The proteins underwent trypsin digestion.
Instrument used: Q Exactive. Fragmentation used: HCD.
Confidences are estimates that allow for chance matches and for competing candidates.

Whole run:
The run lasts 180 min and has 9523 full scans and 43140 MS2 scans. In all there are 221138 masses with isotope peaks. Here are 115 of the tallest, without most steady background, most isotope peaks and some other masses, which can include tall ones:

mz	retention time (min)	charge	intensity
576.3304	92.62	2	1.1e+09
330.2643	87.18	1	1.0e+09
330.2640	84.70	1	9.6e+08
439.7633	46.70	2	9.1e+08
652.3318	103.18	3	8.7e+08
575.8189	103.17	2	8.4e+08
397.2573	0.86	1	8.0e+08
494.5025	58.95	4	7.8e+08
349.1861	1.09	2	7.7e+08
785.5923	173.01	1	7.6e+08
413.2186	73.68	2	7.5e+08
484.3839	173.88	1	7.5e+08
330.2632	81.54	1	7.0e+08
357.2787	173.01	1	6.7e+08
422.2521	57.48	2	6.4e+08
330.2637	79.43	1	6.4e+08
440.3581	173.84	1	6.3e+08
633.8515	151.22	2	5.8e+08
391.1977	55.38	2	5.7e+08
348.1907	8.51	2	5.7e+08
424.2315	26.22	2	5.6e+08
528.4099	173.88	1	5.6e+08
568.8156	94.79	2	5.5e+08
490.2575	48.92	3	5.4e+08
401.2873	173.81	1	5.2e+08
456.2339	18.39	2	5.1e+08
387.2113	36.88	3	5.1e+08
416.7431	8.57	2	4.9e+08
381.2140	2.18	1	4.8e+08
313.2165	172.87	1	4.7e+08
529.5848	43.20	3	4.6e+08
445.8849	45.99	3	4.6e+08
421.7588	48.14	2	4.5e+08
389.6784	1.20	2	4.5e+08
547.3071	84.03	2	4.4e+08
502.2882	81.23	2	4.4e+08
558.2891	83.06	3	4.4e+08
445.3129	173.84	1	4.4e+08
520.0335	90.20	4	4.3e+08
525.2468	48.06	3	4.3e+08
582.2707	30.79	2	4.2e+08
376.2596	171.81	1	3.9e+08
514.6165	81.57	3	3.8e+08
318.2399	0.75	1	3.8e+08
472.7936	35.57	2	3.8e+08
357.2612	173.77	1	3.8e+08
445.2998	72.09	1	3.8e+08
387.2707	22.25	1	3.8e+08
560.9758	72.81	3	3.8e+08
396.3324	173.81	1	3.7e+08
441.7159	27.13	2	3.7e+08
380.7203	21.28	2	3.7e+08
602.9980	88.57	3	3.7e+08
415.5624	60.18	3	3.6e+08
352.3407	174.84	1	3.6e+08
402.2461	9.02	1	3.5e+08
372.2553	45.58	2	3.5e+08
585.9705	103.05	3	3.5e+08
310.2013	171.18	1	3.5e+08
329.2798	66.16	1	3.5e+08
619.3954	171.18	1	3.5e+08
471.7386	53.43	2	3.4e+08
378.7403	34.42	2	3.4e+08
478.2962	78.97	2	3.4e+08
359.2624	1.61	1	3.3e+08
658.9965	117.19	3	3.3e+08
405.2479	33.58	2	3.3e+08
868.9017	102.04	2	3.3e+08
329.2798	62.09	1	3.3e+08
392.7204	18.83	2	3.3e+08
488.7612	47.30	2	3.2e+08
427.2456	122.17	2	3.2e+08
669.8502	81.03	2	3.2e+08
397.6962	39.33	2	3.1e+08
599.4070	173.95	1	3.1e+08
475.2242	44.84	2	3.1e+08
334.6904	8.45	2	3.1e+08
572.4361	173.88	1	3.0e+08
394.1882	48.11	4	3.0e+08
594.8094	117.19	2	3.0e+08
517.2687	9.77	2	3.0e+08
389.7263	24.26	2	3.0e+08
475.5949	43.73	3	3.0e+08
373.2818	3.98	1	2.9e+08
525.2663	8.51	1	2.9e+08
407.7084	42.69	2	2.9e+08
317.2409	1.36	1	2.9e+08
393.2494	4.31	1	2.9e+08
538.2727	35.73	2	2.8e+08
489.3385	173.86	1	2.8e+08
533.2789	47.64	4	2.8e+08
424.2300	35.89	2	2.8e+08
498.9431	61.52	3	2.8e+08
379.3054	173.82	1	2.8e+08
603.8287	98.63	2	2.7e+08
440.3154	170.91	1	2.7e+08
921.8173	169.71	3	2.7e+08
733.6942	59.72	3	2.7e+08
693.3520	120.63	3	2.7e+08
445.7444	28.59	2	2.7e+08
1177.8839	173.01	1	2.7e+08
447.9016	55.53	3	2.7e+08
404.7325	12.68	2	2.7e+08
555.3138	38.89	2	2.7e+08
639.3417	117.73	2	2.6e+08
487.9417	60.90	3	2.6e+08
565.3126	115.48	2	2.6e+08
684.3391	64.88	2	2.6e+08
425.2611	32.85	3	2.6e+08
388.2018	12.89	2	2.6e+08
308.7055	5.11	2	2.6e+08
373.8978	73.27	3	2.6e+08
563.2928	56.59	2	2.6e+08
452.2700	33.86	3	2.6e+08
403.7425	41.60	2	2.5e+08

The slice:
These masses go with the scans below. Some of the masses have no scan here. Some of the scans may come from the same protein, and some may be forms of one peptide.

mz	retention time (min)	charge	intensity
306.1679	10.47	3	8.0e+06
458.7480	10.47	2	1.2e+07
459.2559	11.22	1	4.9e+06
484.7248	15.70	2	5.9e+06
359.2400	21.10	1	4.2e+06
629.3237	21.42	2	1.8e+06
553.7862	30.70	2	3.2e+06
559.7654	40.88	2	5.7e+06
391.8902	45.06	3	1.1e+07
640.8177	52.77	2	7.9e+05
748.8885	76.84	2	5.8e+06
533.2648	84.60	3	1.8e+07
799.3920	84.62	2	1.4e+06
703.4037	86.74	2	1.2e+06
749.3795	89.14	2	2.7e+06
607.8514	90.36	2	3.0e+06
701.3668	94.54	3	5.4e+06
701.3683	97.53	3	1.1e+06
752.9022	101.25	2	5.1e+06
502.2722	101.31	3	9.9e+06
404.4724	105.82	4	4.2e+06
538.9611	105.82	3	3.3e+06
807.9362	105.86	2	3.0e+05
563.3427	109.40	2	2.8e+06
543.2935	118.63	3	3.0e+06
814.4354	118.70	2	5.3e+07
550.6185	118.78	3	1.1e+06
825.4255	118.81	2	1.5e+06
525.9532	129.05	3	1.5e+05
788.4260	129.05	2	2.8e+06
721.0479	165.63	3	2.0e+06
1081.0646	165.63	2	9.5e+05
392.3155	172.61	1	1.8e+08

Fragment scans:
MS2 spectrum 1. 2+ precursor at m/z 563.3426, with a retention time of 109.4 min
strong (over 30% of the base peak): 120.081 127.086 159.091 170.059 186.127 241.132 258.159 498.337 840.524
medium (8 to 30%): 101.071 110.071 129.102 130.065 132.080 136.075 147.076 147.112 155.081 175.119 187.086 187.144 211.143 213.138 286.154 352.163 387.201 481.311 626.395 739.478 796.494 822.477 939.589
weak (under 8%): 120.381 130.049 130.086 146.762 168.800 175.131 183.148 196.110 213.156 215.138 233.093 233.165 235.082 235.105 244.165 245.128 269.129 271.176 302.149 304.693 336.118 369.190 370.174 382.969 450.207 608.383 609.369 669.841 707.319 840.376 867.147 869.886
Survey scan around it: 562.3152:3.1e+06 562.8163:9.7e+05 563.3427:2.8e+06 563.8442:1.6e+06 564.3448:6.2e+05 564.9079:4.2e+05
Proposed peptide: WVTLQPILR, 99%
Peak annotations: y1 at 175.119, y4 at 498.337, y5 at 626.395, y6 at 739.478, y7 at 840.524, y8 at 939.589, b2 at 286.154, b3 at 387.201, y2-NH3 at 271.176, y4-NH3 at 481.311, y5-NH3 at 609.369, b3-H2O at 369.190, a2 at 258.159, internal PI-CO at 183.148, internal TL-CO at 187.144, internal PI at 211.143, internal TL at 215.138, imm. Q at 101.071, imm. W at 159.091

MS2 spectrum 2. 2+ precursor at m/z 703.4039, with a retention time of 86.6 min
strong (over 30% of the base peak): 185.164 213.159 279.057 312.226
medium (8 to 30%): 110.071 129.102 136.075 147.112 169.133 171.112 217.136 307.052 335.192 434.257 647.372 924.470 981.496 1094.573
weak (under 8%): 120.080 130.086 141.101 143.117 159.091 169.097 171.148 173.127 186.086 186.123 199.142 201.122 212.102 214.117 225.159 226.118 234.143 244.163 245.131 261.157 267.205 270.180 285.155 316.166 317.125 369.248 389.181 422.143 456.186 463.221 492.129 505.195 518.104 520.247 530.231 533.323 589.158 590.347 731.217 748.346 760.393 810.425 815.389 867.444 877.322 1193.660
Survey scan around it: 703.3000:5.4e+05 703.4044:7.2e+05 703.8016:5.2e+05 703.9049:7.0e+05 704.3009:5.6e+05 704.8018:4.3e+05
Proposed peptide: IVVLGGGYGGVVTSK, 99%
Peak annotations: y1 at 147.112, y2 at 234.143, y3 at 335.192, y4 at 434.257, y5 at 533.323, y6 at 590.347, y7 at 647.372, y8 at 810.425, y9 at 867.444, y10 at 924.470, y11 at 981.496, y12 at 1094.573, y13 at 1193.660, b2 at 213.159, b3 at 312.226, y1-H2O at 129.102, y1-NH3 at 130.086, a2 at 185.164, internal LG-CO at 143.117, internal LG at 171.112, internal VV-CO at 171.148, internal VT-CO at 173.127, internal VV at 199.142, internal VT at 201.122, internal GGV at 214.117, internal VLG at 270.180, internal LGGG at 285.155, internal VVLG at 369.248, imm. Y at 136.075

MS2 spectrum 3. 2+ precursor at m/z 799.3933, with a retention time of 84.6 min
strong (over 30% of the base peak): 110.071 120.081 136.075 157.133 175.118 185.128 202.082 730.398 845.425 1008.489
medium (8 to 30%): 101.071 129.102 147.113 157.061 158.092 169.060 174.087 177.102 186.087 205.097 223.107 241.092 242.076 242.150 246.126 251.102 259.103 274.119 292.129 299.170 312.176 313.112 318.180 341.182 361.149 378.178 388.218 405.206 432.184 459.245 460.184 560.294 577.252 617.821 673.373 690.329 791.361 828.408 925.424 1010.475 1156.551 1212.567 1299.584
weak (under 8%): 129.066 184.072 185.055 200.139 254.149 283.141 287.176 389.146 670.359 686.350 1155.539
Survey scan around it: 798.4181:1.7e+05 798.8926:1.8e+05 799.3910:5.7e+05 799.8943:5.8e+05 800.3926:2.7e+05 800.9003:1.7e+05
Proposed peptide: LANSGFYN(+0.98)GLTFHR, 99%
Peak annotations: y1 at 175.118, y2 at 312.176, y3 at 459.245, y4 at 560.294, y5 at 673.373, y6 at 730.398, y7 at 845.425, y8 at 1008.489, y9 at 1155.539, y10 at 1212.567, b2 at 185.128, b3 at 299.170, y1-NH3 at 158.092, y7-NH3 at 828.408, a2 at 157.133, internal NS-CO at 174.087, internal GF-CO at 177.102, internal NS-H2O at 184.072, internal AN at 186.087, internal NS at 202.082, internal GF at 205.097, internal NSG-H2O at 241.092, internal NSG at 259.103, internal SGF-H2O at 274.119, internal SGF at 292.129, imm. H at 110.071, imm. F at 120.081, imm. Y at 136.075

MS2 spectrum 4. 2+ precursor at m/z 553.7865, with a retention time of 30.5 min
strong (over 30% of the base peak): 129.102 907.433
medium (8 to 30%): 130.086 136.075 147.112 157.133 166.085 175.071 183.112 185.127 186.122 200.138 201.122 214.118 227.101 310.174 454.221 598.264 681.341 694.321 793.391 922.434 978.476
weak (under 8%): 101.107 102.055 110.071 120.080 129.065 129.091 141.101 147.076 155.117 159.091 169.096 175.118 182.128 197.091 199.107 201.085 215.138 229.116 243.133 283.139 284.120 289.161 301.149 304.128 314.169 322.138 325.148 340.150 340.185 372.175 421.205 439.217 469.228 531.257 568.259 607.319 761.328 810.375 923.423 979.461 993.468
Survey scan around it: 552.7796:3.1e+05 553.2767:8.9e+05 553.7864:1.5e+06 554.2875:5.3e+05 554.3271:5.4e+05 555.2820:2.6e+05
Proposed peptide: KAPELEEYK, 99%
Peak annotations: y1 at 147.112, y2 at 310.174, y3 at 439.217, y4 at 568.259, y5 at 681.341, y6 at 810.375, y7 at 907.433, y7²⁺ at 454.221, y8 at 978.476, b2 at 200.138, y1-H2O at 129.102, y1-NH3 at 130.086, y3-H2O at 421.205, b2-H2O at 182.128, b2-NH3 at 183.112, a1 at 101.107, internal PEL at 340.185, internal ELE at 372.175, internal PELE at 469.228, internal PELEE at 598.264, internal PELEEY at 761.328, imm. E at 102.055, imm. Y at 136.075

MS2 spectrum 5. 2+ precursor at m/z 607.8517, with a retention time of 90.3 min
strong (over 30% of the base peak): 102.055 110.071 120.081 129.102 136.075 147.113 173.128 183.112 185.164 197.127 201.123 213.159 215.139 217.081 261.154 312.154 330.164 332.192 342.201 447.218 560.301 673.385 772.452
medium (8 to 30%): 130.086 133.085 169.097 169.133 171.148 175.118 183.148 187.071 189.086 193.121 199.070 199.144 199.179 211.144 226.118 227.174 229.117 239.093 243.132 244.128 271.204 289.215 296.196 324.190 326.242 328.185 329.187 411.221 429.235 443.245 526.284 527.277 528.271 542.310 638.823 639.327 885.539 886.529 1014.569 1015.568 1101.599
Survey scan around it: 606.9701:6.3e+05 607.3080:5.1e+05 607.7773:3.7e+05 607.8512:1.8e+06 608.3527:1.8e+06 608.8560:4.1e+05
Proposed peptide: ISELVLIDANK, 99%
Peak annotations: y1 at 147.113, y2 at 261.154, y3 at 332.192, y4 at 447.218, y5 at 560.301, y6 at 673.385, y7 at 772.452, y8 at 885.539, y9 at 1014.569, y10 at 1101.599, b2 at 201.123, b3 at 330.164, b4 at 443.245, b5 at 542.310, y1-H2O at 129.102, y1-NH3 at 130.086, y2-NH3 at 244.128, b2-H2O at 183.112, b3-H2O at 312.154, a2 at 173.128, internal LV-CO at 185.164, internal DA at 187.071, internal SE-CO at 189.086, internal SE-H2O at 199.070, internal LI-CO at 199.179, internal LV at 213.159, internal EL-CO at 215.139, internal SE at 217.081, internal LI at 227.174, internal ID at 229.117, internal EL at 243.132, internal ELV-H2O at 324.190, internal LVL at 326.242, internal ELV at 342.201, internal SELV at 429.235, imm. E at 102.055, y9 iso1 at 1015.568

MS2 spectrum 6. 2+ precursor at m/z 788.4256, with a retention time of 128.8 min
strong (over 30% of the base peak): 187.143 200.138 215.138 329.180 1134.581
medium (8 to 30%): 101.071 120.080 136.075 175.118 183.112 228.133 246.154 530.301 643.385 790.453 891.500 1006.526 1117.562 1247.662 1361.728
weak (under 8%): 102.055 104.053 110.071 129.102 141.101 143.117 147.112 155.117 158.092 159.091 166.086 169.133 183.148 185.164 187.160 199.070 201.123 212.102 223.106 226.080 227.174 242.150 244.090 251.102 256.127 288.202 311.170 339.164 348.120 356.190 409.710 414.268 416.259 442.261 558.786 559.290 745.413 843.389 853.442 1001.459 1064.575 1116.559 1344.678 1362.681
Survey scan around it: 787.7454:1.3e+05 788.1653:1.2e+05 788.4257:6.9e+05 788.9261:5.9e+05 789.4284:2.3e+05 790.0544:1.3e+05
Proposed peptide: TINIQDTFLNQLR, 99%
Peak annotations: y1 at 175.118, y2 at 288.202, y3 at 416.259, y4 at 530.301, y5 at 643.385, y6 at 790.453, y7 at 891.500, y8 at 1006.526, y9 at 1134.581, y10 at 1247.662, b2 at 215.138, b3 at 329.180, b4 at 442.261, y1-NH3 at 158.092, y9-NH3 at 1117.562, y9-H2O²⁺ at 558.786, y11-NH3 at 1344.678, b3-H2O at 311.170, a2 at 187.143, a4 at 414.268, internal IN-CO at 200.138, internal IN at 228.133, internal IQ at 242.150, internal QD at 244.090, internal NIQ at 356.190, imm. Q at 101.071, imm. F at 120.080, y9-H2O²⁺ iso1 at 559.290

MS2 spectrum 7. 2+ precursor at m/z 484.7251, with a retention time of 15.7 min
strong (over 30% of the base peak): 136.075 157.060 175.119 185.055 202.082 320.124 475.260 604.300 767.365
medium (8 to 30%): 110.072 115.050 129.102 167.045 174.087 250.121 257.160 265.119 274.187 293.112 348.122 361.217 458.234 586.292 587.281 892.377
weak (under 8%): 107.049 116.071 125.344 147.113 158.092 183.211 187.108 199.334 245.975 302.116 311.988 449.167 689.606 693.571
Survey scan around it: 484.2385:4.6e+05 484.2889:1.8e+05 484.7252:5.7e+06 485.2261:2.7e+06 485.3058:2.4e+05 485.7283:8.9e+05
Proposed peptide: SNYENSVR, 99%
Peak annotations: y1 at 175.119, y2 at 274.187, y3 at 361.217, y4 at 475.260, y5 at 604.300, y6 at 767.365, b2 at 202.082, y1-NH3 at 158.092, y2-NH3 at 257.160, y4-NH3 at 458.234, y5-H2O at 586.292, y5-NH3 at 587.281, b2-NH3 at 185.055, a2 at 174.087, internal SV at 187.108, internal YE-CO at 265.119, internal YE at 293.112, imm. Y at 136.075

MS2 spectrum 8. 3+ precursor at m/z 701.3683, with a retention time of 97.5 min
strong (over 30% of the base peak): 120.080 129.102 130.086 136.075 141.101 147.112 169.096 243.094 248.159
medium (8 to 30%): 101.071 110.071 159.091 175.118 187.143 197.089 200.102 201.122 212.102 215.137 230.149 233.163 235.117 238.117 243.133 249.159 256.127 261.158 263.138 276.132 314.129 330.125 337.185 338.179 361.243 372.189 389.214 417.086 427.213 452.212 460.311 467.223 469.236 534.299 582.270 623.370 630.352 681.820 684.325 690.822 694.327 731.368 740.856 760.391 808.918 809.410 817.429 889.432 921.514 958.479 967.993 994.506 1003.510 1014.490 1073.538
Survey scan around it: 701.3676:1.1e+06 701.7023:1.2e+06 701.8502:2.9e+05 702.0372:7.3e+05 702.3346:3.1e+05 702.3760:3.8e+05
Proposed peptide: PASVNPHTEFTAQVYVLTK, 99%
Peak annotations: y1 at 147.112, y2 at 248.159, y3 at 361.243, y4 at 460.311, y5 at 623.370, y14²⁺ at 817.429, b2 at 169.096, b3 at 256.127, b5 at 469.236, b9²⁺ at 467.223, b13²⁺ at 690.822, y1-H2O at 129.102, y1-NH3 at 130.086, y2-H2O at 230.149, y13-NH3²⁺ at 760.391, y14-NH3²⁺ at 808.918, y18-NH3²⁺ at 994.506, b3-H2O at 238.117, b4-H2O at 337.185, b5-NH3 at 452.212, b11-H2O²⁺ at 582.270, b13-H2O²⁺ at 681.820, a2 at 141.101, internal LT-CO at 187.143, internal AQ at 200.102, internal NP at 212.102, internal LT at 215.137, internal PH at 235.117, internal VY at 263.138, internal ASVN at 372.189, imm. Q at 101.071, imm. H at 110.071, imm. F at 120.080, imm. Y at 136.075

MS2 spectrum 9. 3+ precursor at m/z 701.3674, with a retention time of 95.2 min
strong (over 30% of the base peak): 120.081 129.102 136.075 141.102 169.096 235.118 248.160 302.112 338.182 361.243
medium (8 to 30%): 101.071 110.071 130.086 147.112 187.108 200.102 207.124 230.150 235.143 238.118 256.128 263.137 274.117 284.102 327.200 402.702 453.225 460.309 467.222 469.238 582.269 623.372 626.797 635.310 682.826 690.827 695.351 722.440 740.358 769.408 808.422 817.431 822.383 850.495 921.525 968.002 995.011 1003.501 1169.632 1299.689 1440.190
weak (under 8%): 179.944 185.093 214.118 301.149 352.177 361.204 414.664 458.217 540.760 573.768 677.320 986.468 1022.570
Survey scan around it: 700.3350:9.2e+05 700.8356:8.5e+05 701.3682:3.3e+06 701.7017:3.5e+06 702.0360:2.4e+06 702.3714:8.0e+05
The same precursor as scan 8, but 2 min earlier. The peaks in common include that scan's b9²⁺, b13²⁺, y1, y2, y3, y4, y5 and y14²⁺.
Proposed peptide: PASVNPHTEFTAQVYVLTK, 99%
Peak annotations: y1 at 147.112, y2 at 248.160, y3 at 361.243, y4 at 460.309, y5 at 623.372, y6 at 722.440, y7 at 850.495, y8 at 921.525, y9 at 1022.570, y14²⁺ at 817.431, b2 at 169.096, b3 at 256.128, b5 at 469.238, b7²⁺ at 352.177, b8²⁺ at 402.702, b9²⁺ at 467.222, b10²⁺ at 540.760, b12²⁺ at 626.797, b13²⁺ at 690.827, b14²⁺ at 740.358, y1-H2O at 129.102, y1-NH3 at 130.086, y2-H2O at 230.150, y14-H2O²⁺ at 808.422, b3-H2O at 238.118, b9-H2O²⁺ at 458.217, b11-H2O²⁺ at 582.269, a2 at 141.102, parent-H2O³⁺ at 695.351, internal SV at 187.108, internal AQ at 200.102, internal PH-CO at 207.124, internal VN at 214.118, internal PH at 235.118, internal VY-CO at 235.143, internal VY at 263.137, internal SVN at 301.149, imm. Q at 101.071, imm. H at 110.071, imm. F at 120.081, imm. Y at 136.075

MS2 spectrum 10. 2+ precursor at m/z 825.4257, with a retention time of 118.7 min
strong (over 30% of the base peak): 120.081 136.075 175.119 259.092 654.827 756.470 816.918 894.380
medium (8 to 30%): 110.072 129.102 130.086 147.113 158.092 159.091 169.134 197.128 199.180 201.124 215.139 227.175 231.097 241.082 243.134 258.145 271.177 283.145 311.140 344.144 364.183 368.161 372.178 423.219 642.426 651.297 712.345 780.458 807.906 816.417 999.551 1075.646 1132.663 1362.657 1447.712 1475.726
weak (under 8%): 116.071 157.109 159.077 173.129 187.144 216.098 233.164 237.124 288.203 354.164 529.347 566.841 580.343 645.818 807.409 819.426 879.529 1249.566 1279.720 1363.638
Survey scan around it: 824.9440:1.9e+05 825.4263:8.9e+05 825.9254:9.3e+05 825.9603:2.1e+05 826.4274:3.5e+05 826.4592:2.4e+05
Proposed peptide: LLDSAEAGDNIGALLR + a sodium ion in place of a proton (+21.982 Da) (site open), 90%
Peak annotations: y1 at 175.119, y2 at 288.203, y5 at 529.347, y6 at 642.426, y7 at 756.470, y10 at 999.551, y14²⁺ at 712.345, b2 at 227.175, b3 at 364.183, b6 at 651.297, b9 at 894.380, b13 at 1249.566, b14 at 1362.657, b15 at 1475.726, y1-H2O at 157.109, y1-NH3 at 158.092, y2-NH3 at 271.177, a2 at 199.180, parent-H2O²⁺ at 816.417, parent-NH3²⁺ at 816.918, internal SA at 159.077

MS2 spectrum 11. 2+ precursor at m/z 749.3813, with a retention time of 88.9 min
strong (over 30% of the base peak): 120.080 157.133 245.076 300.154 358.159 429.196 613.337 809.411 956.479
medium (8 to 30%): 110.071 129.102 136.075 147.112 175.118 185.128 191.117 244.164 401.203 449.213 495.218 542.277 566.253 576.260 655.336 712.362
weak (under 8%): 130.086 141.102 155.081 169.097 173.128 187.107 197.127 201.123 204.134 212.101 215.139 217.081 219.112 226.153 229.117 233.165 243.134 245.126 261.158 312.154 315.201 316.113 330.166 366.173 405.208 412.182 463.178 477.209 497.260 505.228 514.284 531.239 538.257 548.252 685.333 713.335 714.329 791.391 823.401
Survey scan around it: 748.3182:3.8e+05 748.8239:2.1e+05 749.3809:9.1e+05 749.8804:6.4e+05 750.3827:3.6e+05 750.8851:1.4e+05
Proposed peptide: AIDEIFPGPGGEAPK, 99%
Peak annotations: y1 at 147.112, y2 at 244.164, y3 at 315.201, y7 at 655.336, y8 at 712.362, y9 at 809.411, y9²⁺ at 405.208, y10 at 956.479, b2 at 185.128, b3 at 300.154, b4 at 429.196, b5 at 542.277, y1-H2O at 129.102, y1-NH3 at 130.086, y2-H2O at 226.153, a2 at 157.133, a4 at 401.203, a5 at 514.284, internal AP-CO at 141.102, internal PG at 155.081, internal AP at 169.097, internal ID-CO at 201.123, internal GPG at 212.101, internal EI-CO at 215.139, internal DE-CO at 217.081, internal ID at 229.117, internal IF-CO at 233.165, internal EI at 243.134, internal DE at 245.076, internal FP at 245.126, internal IF at 261.158, internal IDE at 358.159, internal PGPGG at 366.173, internal PGGEA at 412.182, internal PGPGGE at 495.218, internal DEIF at 505.228, imm. F at 120.080

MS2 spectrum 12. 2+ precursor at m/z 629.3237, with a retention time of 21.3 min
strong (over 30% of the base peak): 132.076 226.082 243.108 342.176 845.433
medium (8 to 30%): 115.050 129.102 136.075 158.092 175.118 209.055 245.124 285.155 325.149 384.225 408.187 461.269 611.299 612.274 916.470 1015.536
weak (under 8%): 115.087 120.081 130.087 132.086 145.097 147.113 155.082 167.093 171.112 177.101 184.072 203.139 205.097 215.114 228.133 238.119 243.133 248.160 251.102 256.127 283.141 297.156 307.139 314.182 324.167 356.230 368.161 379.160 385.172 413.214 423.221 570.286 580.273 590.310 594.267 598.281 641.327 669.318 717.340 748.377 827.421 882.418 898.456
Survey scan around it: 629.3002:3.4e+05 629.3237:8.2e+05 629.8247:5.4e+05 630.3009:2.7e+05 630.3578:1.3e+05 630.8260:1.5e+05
Proposed peptide: NQVAPGTEGGVTK, 99%
Peak annotations: y1 at 147.113, y2 at 248.160, y5 at 461.269, y6 at 590.310, y8 at 748.377, y9 at 845.433, y9²⁺ at 423.221, y10 at 916.470, y11 at 1015.536, b2 at 243.108, b3 at 342.176, b4 at 413.214, y1-H2O at 129.102, y1-NH3 at 130.087, y9-H2O at 827.421, y10-H2O at 898.456, b2-NH3 at 226.082, b3-H2O at 324.167, b3-NH3 at 325.149, a2 at 215.114, a3 at 314.182, internal GG at 115.050, internal PG at 155.082, internal VA at 171.112, internal QV at 228.133, internal PGT-H2O at 238.119, internal PGT at 256.127, internal PGTE at 385.172

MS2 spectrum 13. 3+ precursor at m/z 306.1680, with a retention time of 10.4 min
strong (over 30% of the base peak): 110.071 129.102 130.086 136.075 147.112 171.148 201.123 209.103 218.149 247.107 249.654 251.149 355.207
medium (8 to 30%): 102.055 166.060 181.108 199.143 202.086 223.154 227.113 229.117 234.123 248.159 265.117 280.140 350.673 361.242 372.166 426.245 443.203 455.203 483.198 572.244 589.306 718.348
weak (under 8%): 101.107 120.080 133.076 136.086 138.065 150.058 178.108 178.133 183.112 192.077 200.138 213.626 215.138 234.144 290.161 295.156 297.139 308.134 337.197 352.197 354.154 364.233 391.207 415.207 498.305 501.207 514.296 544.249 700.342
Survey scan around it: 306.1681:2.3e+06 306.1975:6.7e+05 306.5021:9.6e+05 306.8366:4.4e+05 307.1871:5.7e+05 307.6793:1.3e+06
Proposed peptide: VVEYAHAK, 99%
Peak annotations: y1 at 147.112, y2 at 218.149, y3 at 355.207, y3²⁺ at 178.108, y4 at 426.245, y4²⁺ at 213.626, y5 at 589.306, y5²⁺ at 295.156, y6 at 718.348, b2 at 199.143, y1-H2O at 129.102, y1-NH3 at 130.086, y2-H2O at 200.138, y2-NH3 at 201.123, y3-H2O at 337.197, y6-H2O at 700.342, y6-H2O²⁺ at 350.673, a2 at 171.148, internal AH-CO at 181.108, internal AH at 209.103, internal VE at 229.117, internal AHA at 280.140, internal YAH at 372.166, internal YAHA at 443.203, internal EYAH at 501.207, imm. K at 101.107, imm. E at 102.055, imm. H at 110.071, imm. Y at 136.075

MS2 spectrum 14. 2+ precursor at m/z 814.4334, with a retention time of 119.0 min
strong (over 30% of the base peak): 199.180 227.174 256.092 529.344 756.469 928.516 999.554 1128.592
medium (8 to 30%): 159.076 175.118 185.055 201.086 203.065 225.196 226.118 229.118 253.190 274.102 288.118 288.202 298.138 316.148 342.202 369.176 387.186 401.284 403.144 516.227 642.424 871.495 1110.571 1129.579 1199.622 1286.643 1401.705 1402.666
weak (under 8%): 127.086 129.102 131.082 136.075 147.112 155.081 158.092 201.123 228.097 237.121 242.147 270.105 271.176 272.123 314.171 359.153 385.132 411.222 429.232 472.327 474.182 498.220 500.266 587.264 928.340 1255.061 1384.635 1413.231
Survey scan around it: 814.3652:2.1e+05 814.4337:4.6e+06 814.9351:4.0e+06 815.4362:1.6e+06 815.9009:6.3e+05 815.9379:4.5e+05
Compared with scan 10, this peptide measures about 21.98 Da lighter. The peaks in common include that scan's b2, y1, y2, y5, y6, y7 and y10. Shifted by that mass: that scan's b3 to 342.202.
Proposed peptide: LLDSAEAGDNIGALLR, 99%
Peak annotations: y1 at 175.118, y2 at 288.202, y3 at 401.284, y4 at 472.327, y5 at 529.344, y6 at 642.424, y7 at 756.469, y8 at 871.495, y9 at 928.516, y10 at 999.554, y11 at 1128.592, y12 at 1199.622, y14 at 1401.705, b2 at 227.174, b3 at 342.202, b4 at 429.232, b5 at 500.266, y1-NH3 at 158.092, y2-NH3 at 271.176, y11-H2O at 1110.571, b4-H2O at 411.222, a2 at 199.180, internal SA-CO at 131.082, internal SA at 159.076, internal DS-H2O at 185.055, internal AE at 201.086, internal LD-CO at 201.123, internal DS at 203.065, internal LD at 229.118, internal IGA at 242.147, internal DSA-H2O at 256.092, internal SAE-H2O at 270.105, internal AEA at 272.123, internal DSA at 274.102, internal SAE at 288.118, internal LDS-H2O at 298.138, internal LDS at 316.148, internal SAEA at 359.153, internal LDSA at 387.186, internal DSAE at 403.144

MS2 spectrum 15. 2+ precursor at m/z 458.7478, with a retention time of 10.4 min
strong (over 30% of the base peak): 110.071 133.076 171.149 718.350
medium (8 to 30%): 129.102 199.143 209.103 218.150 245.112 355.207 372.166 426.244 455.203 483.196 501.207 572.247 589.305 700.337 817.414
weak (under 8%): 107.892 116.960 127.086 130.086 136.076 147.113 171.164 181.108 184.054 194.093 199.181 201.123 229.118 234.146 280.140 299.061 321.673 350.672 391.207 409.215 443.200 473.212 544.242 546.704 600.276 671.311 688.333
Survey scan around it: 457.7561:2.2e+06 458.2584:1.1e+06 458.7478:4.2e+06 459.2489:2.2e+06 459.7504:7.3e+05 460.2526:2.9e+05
The same neutral mass as scan 13, in a different charge state and at about the same time. Shared peaks include that scan's b2, y1, y2, y3, y4, y5 and y6.
Proposed peptide: VVEYAHAK, 99%
Peak annotations: y1 at 147.113, y2 at 218.150, y3 at 355.207, y4 at 426.244, y5 at 589.305, y6 at 718.350, y7 at 817.414, y7²⁺ at 409.215, b2 at 199.143, y1-H2O at 129.102, y1-NH3 at 130.086, y2-NH3 at 201.123, y6-H2O at 700.337, y6-H2O²⁺ at 350.672, a2 at 171.149, internal AH-CO at 181.108, internal AH at 209.103, internal VE at 229.118, internal AHA at 280.140, internal YAH at 372.166, internal YAHA at 443.200, internal EYAH at 501.207, imm. H at 110.071, imm. Y at 136.076

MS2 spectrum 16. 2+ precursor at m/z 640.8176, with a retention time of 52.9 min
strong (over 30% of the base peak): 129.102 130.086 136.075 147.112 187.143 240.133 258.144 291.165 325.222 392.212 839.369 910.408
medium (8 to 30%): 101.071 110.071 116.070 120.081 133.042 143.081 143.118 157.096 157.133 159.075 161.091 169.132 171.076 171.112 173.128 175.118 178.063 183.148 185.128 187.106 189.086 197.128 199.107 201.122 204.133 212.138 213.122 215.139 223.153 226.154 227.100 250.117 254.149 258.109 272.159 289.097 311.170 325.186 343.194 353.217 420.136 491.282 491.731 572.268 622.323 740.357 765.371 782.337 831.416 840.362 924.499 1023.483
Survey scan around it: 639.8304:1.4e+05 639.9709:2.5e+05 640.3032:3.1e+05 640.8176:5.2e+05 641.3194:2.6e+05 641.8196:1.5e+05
Proposed peptide: VGTIAGC(+57.02)MVTSGK, 99%
Peak annotations: y1 at 147.112, y2 at 204.133, y3 at 291.165, y4 at 392.212, y5 at 491.282, y6 at 622.323, y8 at 839.369, y9 at 910.408, y10 at 1023.483, b2 at 157.096, b3 at 258.144, y1-NH3 at 130.086, y2-NH3 at 187.106, b3-H2O at 240.133, b4-H2O at 353.217, a2 at 129.102, internal IA-CO at 157.133, internal GT at 159.075, internal TS-CO at 161.091, internal TS-H2O at 171.076, internal VT-CO at 173.128, internal IA at 185.128, internal TI-CO at 187.143, internal TS at 189.086, internal TI-H2O at 197.128, internal VT at 201.122, internal TI at 215.139, internal GTI-H2O at 254.149, internal GTI at 272.159, internal AGC(+57.02) at 289.097, internal GTIA at 343.194, internal AGC(+57.02)M at 420.136, imm. C(cam) at 133.042

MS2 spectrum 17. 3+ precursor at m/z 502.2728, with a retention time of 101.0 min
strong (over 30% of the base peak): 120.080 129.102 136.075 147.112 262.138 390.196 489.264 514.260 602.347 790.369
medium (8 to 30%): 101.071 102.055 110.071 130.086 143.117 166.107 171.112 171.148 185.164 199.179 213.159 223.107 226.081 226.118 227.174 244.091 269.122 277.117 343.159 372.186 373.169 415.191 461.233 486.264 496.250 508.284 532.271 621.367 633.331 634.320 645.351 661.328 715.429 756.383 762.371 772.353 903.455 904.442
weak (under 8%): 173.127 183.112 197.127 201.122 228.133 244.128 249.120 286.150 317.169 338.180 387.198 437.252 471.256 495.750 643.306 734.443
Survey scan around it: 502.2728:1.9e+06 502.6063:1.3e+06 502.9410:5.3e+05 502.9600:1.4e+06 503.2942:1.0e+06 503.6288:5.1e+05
Proposed peptide: EREVFELLVQDK, 99%
Peak annotations: y1 at 147.112, y2 at 262.138, y3 at 390.196, y4 at 489.264, y5 at 602.347, y6 at 715.429, b2 at 286.150, b3 at 415.191, b4 at 514.260, b5 at 661.328, b6 at 790.369, b7 at 903.455, y1-H2O at 129.102, y1-NH3 at 130.086, y2-H2O at 244.128, y3-H2O at 372.186, y3-NH3 at 373.169, y4-H2O at 471.256, b2-NH3 at 269.122, b4-H2O at 496.250, b4-NH3²⁺ at 249.120, b6-H2O at 772.353, a1 at 102.055, a3 at 387.198, a4 at 486.264, a5 at 633.331, a6 at 762.371, internal LV-CO at 185.164, internal LL-CO at 199.179, internal LV at 213.159, internal LL at 227.174, internal VQ at 228.133, internal QD at 244.091, internal FE at 277.117, internal VQD at 343.159, imm. Q at 101.071, imm. F at 120.080

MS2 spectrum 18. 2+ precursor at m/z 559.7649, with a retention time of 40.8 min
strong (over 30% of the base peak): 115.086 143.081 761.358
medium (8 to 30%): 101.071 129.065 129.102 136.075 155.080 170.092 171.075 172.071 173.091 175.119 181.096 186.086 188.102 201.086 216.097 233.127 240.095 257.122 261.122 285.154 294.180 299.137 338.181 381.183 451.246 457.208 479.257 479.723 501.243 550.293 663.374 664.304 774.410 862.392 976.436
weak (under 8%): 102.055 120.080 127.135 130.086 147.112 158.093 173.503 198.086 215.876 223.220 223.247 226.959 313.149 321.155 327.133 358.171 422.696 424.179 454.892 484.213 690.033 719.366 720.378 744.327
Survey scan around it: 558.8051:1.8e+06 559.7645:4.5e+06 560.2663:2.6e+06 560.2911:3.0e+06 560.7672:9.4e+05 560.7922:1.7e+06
Proposed peptide: AANTPYYYR, 99%
Peak annotations: y1 at 175.119, y2 at 338.181, y3 at 501.243, y4 at 664.304, y5 at 761.358, y5²⁺ at 381.183, b2 at 143.081, b3 at 257.122, b4 at 358.171, y1-NH3 at 158.093, y2-NH3 at 321.155, y3-NH3 at 484.213, y5-NH3 at 744.327, y6-H2O²⁺ at 422.696, y7-H2O²⁺ at 479.723, b3-NH3 at 240.095, a2 at 115.086, internal AN at 186.086, internal NT-CO at 188.102, internal NT-H2O at 198.086, internal NT at 216.097, internal PY-CO at 233.127, internal PY at 261.122, internal YY-CO at 299.137, internal NTP at 313.149, internal YY at 327.133, imm. Y at 136.075

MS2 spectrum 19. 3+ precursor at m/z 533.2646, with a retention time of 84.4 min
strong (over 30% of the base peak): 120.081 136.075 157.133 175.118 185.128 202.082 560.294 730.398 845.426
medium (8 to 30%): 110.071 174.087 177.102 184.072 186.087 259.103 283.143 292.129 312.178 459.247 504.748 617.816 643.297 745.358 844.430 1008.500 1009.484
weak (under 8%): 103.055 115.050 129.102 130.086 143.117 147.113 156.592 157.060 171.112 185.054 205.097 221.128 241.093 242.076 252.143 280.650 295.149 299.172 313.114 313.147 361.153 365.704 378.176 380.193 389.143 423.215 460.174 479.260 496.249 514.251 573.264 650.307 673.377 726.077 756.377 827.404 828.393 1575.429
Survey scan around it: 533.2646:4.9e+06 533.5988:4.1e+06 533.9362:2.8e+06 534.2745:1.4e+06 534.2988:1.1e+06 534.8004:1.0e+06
The same neutral mass as scan 3, in a different charge state and at about the same time. The peaks in common include that scan's b3, y1, y2, y3, y4, y5, y6 and y7.
Proposed peptide: LANSGFYN(+0.98)GLTFHR, 99%
Peak annotations: y1 at 175.118, y2 at 312.178, y2²⁺ at 156.592, y3 at 459.247, y4 at 560.294, y4²⁺ at 280.650, y5 at 673.377, y6 at 730.398, y6²⁺ at 365.704, y7 at 845.426, y7²⁺ at 423.215, y8²⁺ at 504.748, y11²⁺ at 650.307, b2 at 185.128, b3 at 299.172, y2-NH3 at 295.149, y7-NH3 at 828.393, b6-NH3 at 573.264, a2 at 157.133, internal GL-CO at 143.117, internal GL at 171.112, internal NS-CO at 174.087, internal GF-CO at 177.102, internal NS-H2O at 184.072, internal AN at 186.087, internal NS at 202.082, internal GF at 205.097, internal NSG-H2O at 241.093, internal NSG at 259.103, internal SGF at 292.129, imm. H at 110.071, imm. F at 120.081, imm. Y at 136.075

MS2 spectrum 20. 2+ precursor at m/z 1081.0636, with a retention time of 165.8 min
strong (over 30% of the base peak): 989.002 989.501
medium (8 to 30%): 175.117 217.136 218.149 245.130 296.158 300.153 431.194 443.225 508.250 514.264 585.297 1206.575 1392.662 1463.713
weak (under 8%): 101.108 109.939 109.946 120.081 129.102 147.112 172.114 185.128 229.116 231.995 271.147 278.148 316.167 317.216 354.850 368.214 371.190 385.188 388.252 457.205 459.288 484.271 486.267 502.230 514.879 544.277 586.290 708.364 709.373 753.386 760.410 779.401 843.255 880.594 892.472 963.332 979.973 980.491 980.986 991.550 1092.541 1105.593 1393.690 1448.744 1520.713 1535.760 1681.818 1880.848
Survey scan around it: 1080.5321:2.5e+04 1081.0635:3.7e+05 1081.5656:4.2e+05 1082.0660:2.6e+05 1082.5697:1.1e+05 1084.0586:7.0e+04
Proposed peptide: MLADLAVNDLNAFNSLAAVAK, 99%
Peak annotations: y1 at 147.112, y2 at 218.149, y3 at 317.216, y4 at 388.252, y5 at 459.288, y10 at 991.550, y11 at 1105.593, b2 at 245.130, b3 at 316.167, b4 at 431.194, b5 at 544.277, y1-H2O at 129.102, a2 at 217.136, imm. K at 101.108, imm. F at 120.081

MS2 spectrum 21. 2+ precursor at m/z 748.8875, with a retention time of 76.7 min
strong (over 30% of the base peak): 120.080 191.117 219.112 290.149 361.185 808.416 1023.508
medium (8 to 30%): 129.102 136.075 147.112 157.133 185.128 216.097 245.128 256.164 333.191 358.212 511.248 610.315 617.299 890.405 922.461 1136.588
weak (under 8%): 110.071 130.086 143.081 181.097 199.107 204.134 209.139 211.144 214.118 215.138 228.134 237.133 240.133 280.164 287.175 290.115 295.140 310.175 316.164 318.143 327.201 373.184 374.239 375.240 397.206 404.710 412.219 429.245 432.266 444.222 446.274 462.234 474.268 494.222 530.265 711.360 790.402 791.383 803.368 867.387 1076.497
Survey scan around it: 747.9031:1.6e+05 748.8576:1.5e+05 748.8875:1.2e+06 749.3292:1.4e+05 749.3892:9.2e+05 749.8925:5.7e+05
Proposed peptide: AFAAITNPTVNSYK, 99%
Peak annotations: y1 at 147.112, y2 at 310.175, y3 at 397.206, y4 at 511.248, y5 at 610.315, y6 at 711.360, y7 at 808.416, y7²⁺ at 404.710, y8 at 922.461, y9 at 1023.508, y10 at 1136.588, b2 at 219.112, b3 at 290.149, b4 at 361.185, b5 at 474.268, y1-H2O at 129.102, y1-NH3 at 130.086, y4-NH3 at 494.222, y7-H2O at 790.402, y7-NH3 at 791.383, a2 at 191.117, a4 at 333.191, a5 at 446.274, internal AA at 143.081, internal AI-CO at 157.133, internal PT-H2O at 181.097, internal AI at 185.128, internal PT at 199.107, internal VN at 214.118, internal IT at 215.138, internal TN at 216.097, internal AAI at 256.164, internal NPTV at 412.219, imm. F at 120.080, imm. Y at 136.075

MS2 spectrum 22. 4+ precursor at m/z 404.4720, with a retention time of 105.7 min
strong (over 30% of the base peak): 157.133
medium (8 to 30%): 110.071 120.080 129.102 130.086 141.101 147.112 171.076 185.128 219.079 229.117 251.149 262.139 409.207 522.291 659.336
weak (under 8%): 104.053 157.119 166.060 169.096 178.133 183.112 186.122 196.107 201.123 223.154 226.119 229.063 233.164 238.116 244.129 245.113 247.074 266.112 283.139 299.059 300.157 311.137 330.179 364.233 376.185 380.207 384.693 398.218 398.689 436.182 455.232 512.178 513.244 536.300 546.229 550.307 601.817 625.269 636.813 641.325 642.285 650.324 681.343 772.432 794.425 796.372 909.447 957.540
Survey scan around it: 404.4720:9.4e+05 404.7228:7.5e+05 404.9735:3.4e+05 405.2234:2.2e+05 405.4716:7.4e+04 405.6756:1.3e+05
Proposed peptide: LAIDMNK(+57.02)IHIFDK, 90%
Peak annotations: y1 at 147.112, y2 at 262.139, y3 at 409.207, y4 at 522.291, y5²⁺ at 330.179, y6 at 772.432, y7 at 957.540, y8²⁺ at 536.300, y9²⁺ at 601.817, y10²⁺ at 659.336, b2 at 185.128, y1-H2O at 129.102, y1-NH3 at 130.086, y2-H2O at 244.129, y2-NH3 at 245.113, y10-H2O²⁺ at 650.324, a2 at 157.133, internal ID-CO at 201.123, internal DM-CO at 219.079, internal IH-CO at 223.154, internal ID at 229.117, internal DM at 247.074, internal IH at 251.149, internal IHI at 364.233, internal IFD at 376.185, internal HIF at 398.218, internal HIFD at 513.244, internal DMNK(+57.02) at 546.229, internal NK(+57.02)IH at 550.307, imm. M at 104.053, imm. H at 110.071, imm. F at 120.080

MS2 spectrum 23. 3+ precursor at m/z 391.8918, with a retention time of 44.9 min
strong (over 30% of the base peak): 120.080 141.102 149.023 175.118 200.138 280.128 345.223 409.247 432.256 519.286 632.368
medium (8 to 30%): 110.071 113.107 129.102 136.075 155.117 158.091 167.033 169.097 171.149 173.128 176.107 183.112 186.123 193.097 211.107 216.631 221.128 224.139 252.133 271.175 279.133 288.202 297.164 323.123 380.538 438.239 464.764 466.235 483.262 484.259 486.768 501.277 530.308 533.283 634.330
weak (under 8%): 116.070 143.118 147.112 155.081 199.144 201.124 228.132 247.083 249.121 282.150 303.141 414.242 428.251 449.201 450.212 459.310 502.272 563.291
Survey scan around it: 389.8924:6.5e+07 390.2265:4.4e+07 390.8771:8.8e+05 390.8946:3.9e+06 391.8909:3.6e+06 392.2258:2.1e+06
Proposed peptide: NLEK(+57.02)LSSGLR, 75%
Peak annotations: y1 at 175.118, y2 at 288.202, y3 at 345.223, y4 at 432.256, y4²⁺ at 216.631, y5 at 519.286, y6 at 632.368, y7²⁺ at 409.247, y9²⁺ at 530.308, b2 at 228.132, y1-NH3 at 158.091, y2-NH3 at 271.175, y4-H2O at 414.242, y5-H2O at 501.277, y8-H2O²⁺ at 464.764, b2-NH3 at 211.107, a2 at 200.138, internal LEK(+57.02) at 428.251

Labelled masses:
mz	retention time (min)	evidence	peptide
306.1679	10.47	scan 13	VVEYAHAK
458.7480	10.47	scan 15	VVEYAHAK
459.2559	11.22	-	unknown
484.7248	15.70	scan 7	SNYENSVR
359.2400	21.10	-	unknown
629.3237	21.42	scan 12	NQVAPGTEGGVTK
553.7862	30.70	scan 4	KAPELEEYK
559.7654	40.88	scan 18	AANTPYYYR
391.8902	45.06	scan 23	NLEK(+57.02)LSSGLR (uncertain)
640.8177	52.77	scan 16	VGTIAGC(+57.02)MVTSGK
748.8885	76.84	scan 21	AFAAITNPTVNSYK
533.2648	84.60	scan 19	LANSGFYN(+0.98)GLTFHR
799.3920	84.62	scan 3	LANSGFYN(+0.98)GLTFHR
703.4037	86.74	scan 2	IVVLGGGYGGVVTSK
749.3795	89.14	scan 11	AIDEIFPGPGGEAPK
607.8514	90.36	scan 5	ISELVLIDANK
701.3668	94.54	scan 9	PASVNPHTEFTAQVYVLTK
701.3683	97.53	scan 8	PASVNPHTEFTAQVYVLTK
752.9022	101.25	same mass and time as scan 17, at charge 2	EREVFELLVQDK
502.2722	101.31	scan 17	EREVFELLVQDK
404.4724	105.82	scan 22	LAIDMNK(+57.02)IHIFDK
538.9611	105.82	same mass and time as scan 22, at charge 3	LAIDMNK(+57.02)IHIFDK
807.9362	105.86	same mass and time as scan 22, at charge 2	LAIDMNK(+57.02)IHIFDK
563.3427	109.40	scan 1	WVTLQPILR
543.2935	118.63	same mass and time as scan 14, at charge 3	LLDSAEAGDNIGALLR
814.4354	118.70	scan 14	LLDSAEAGDNIGALLR
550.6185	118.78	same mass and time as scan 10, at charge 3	LLDSAEAGDNIGALLR plus a sodium ion in place of a proton (+21.982 Da), site not determined
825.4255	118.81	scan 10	LLDSAEAGDNIGALLR and a sodium ion in place of a proton (+21.982 Da), position not fixed by the fragments
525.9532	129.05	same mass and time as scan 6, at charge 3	TINIQDTFLNQLR
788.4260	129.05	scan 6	TINIQDTFLNQLR
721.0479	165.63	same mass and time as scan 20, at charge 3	MLADLAVNDLNAFNSLAAVAK
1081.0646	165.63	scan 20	MLADLAVNDLNAFNSLAAVAK
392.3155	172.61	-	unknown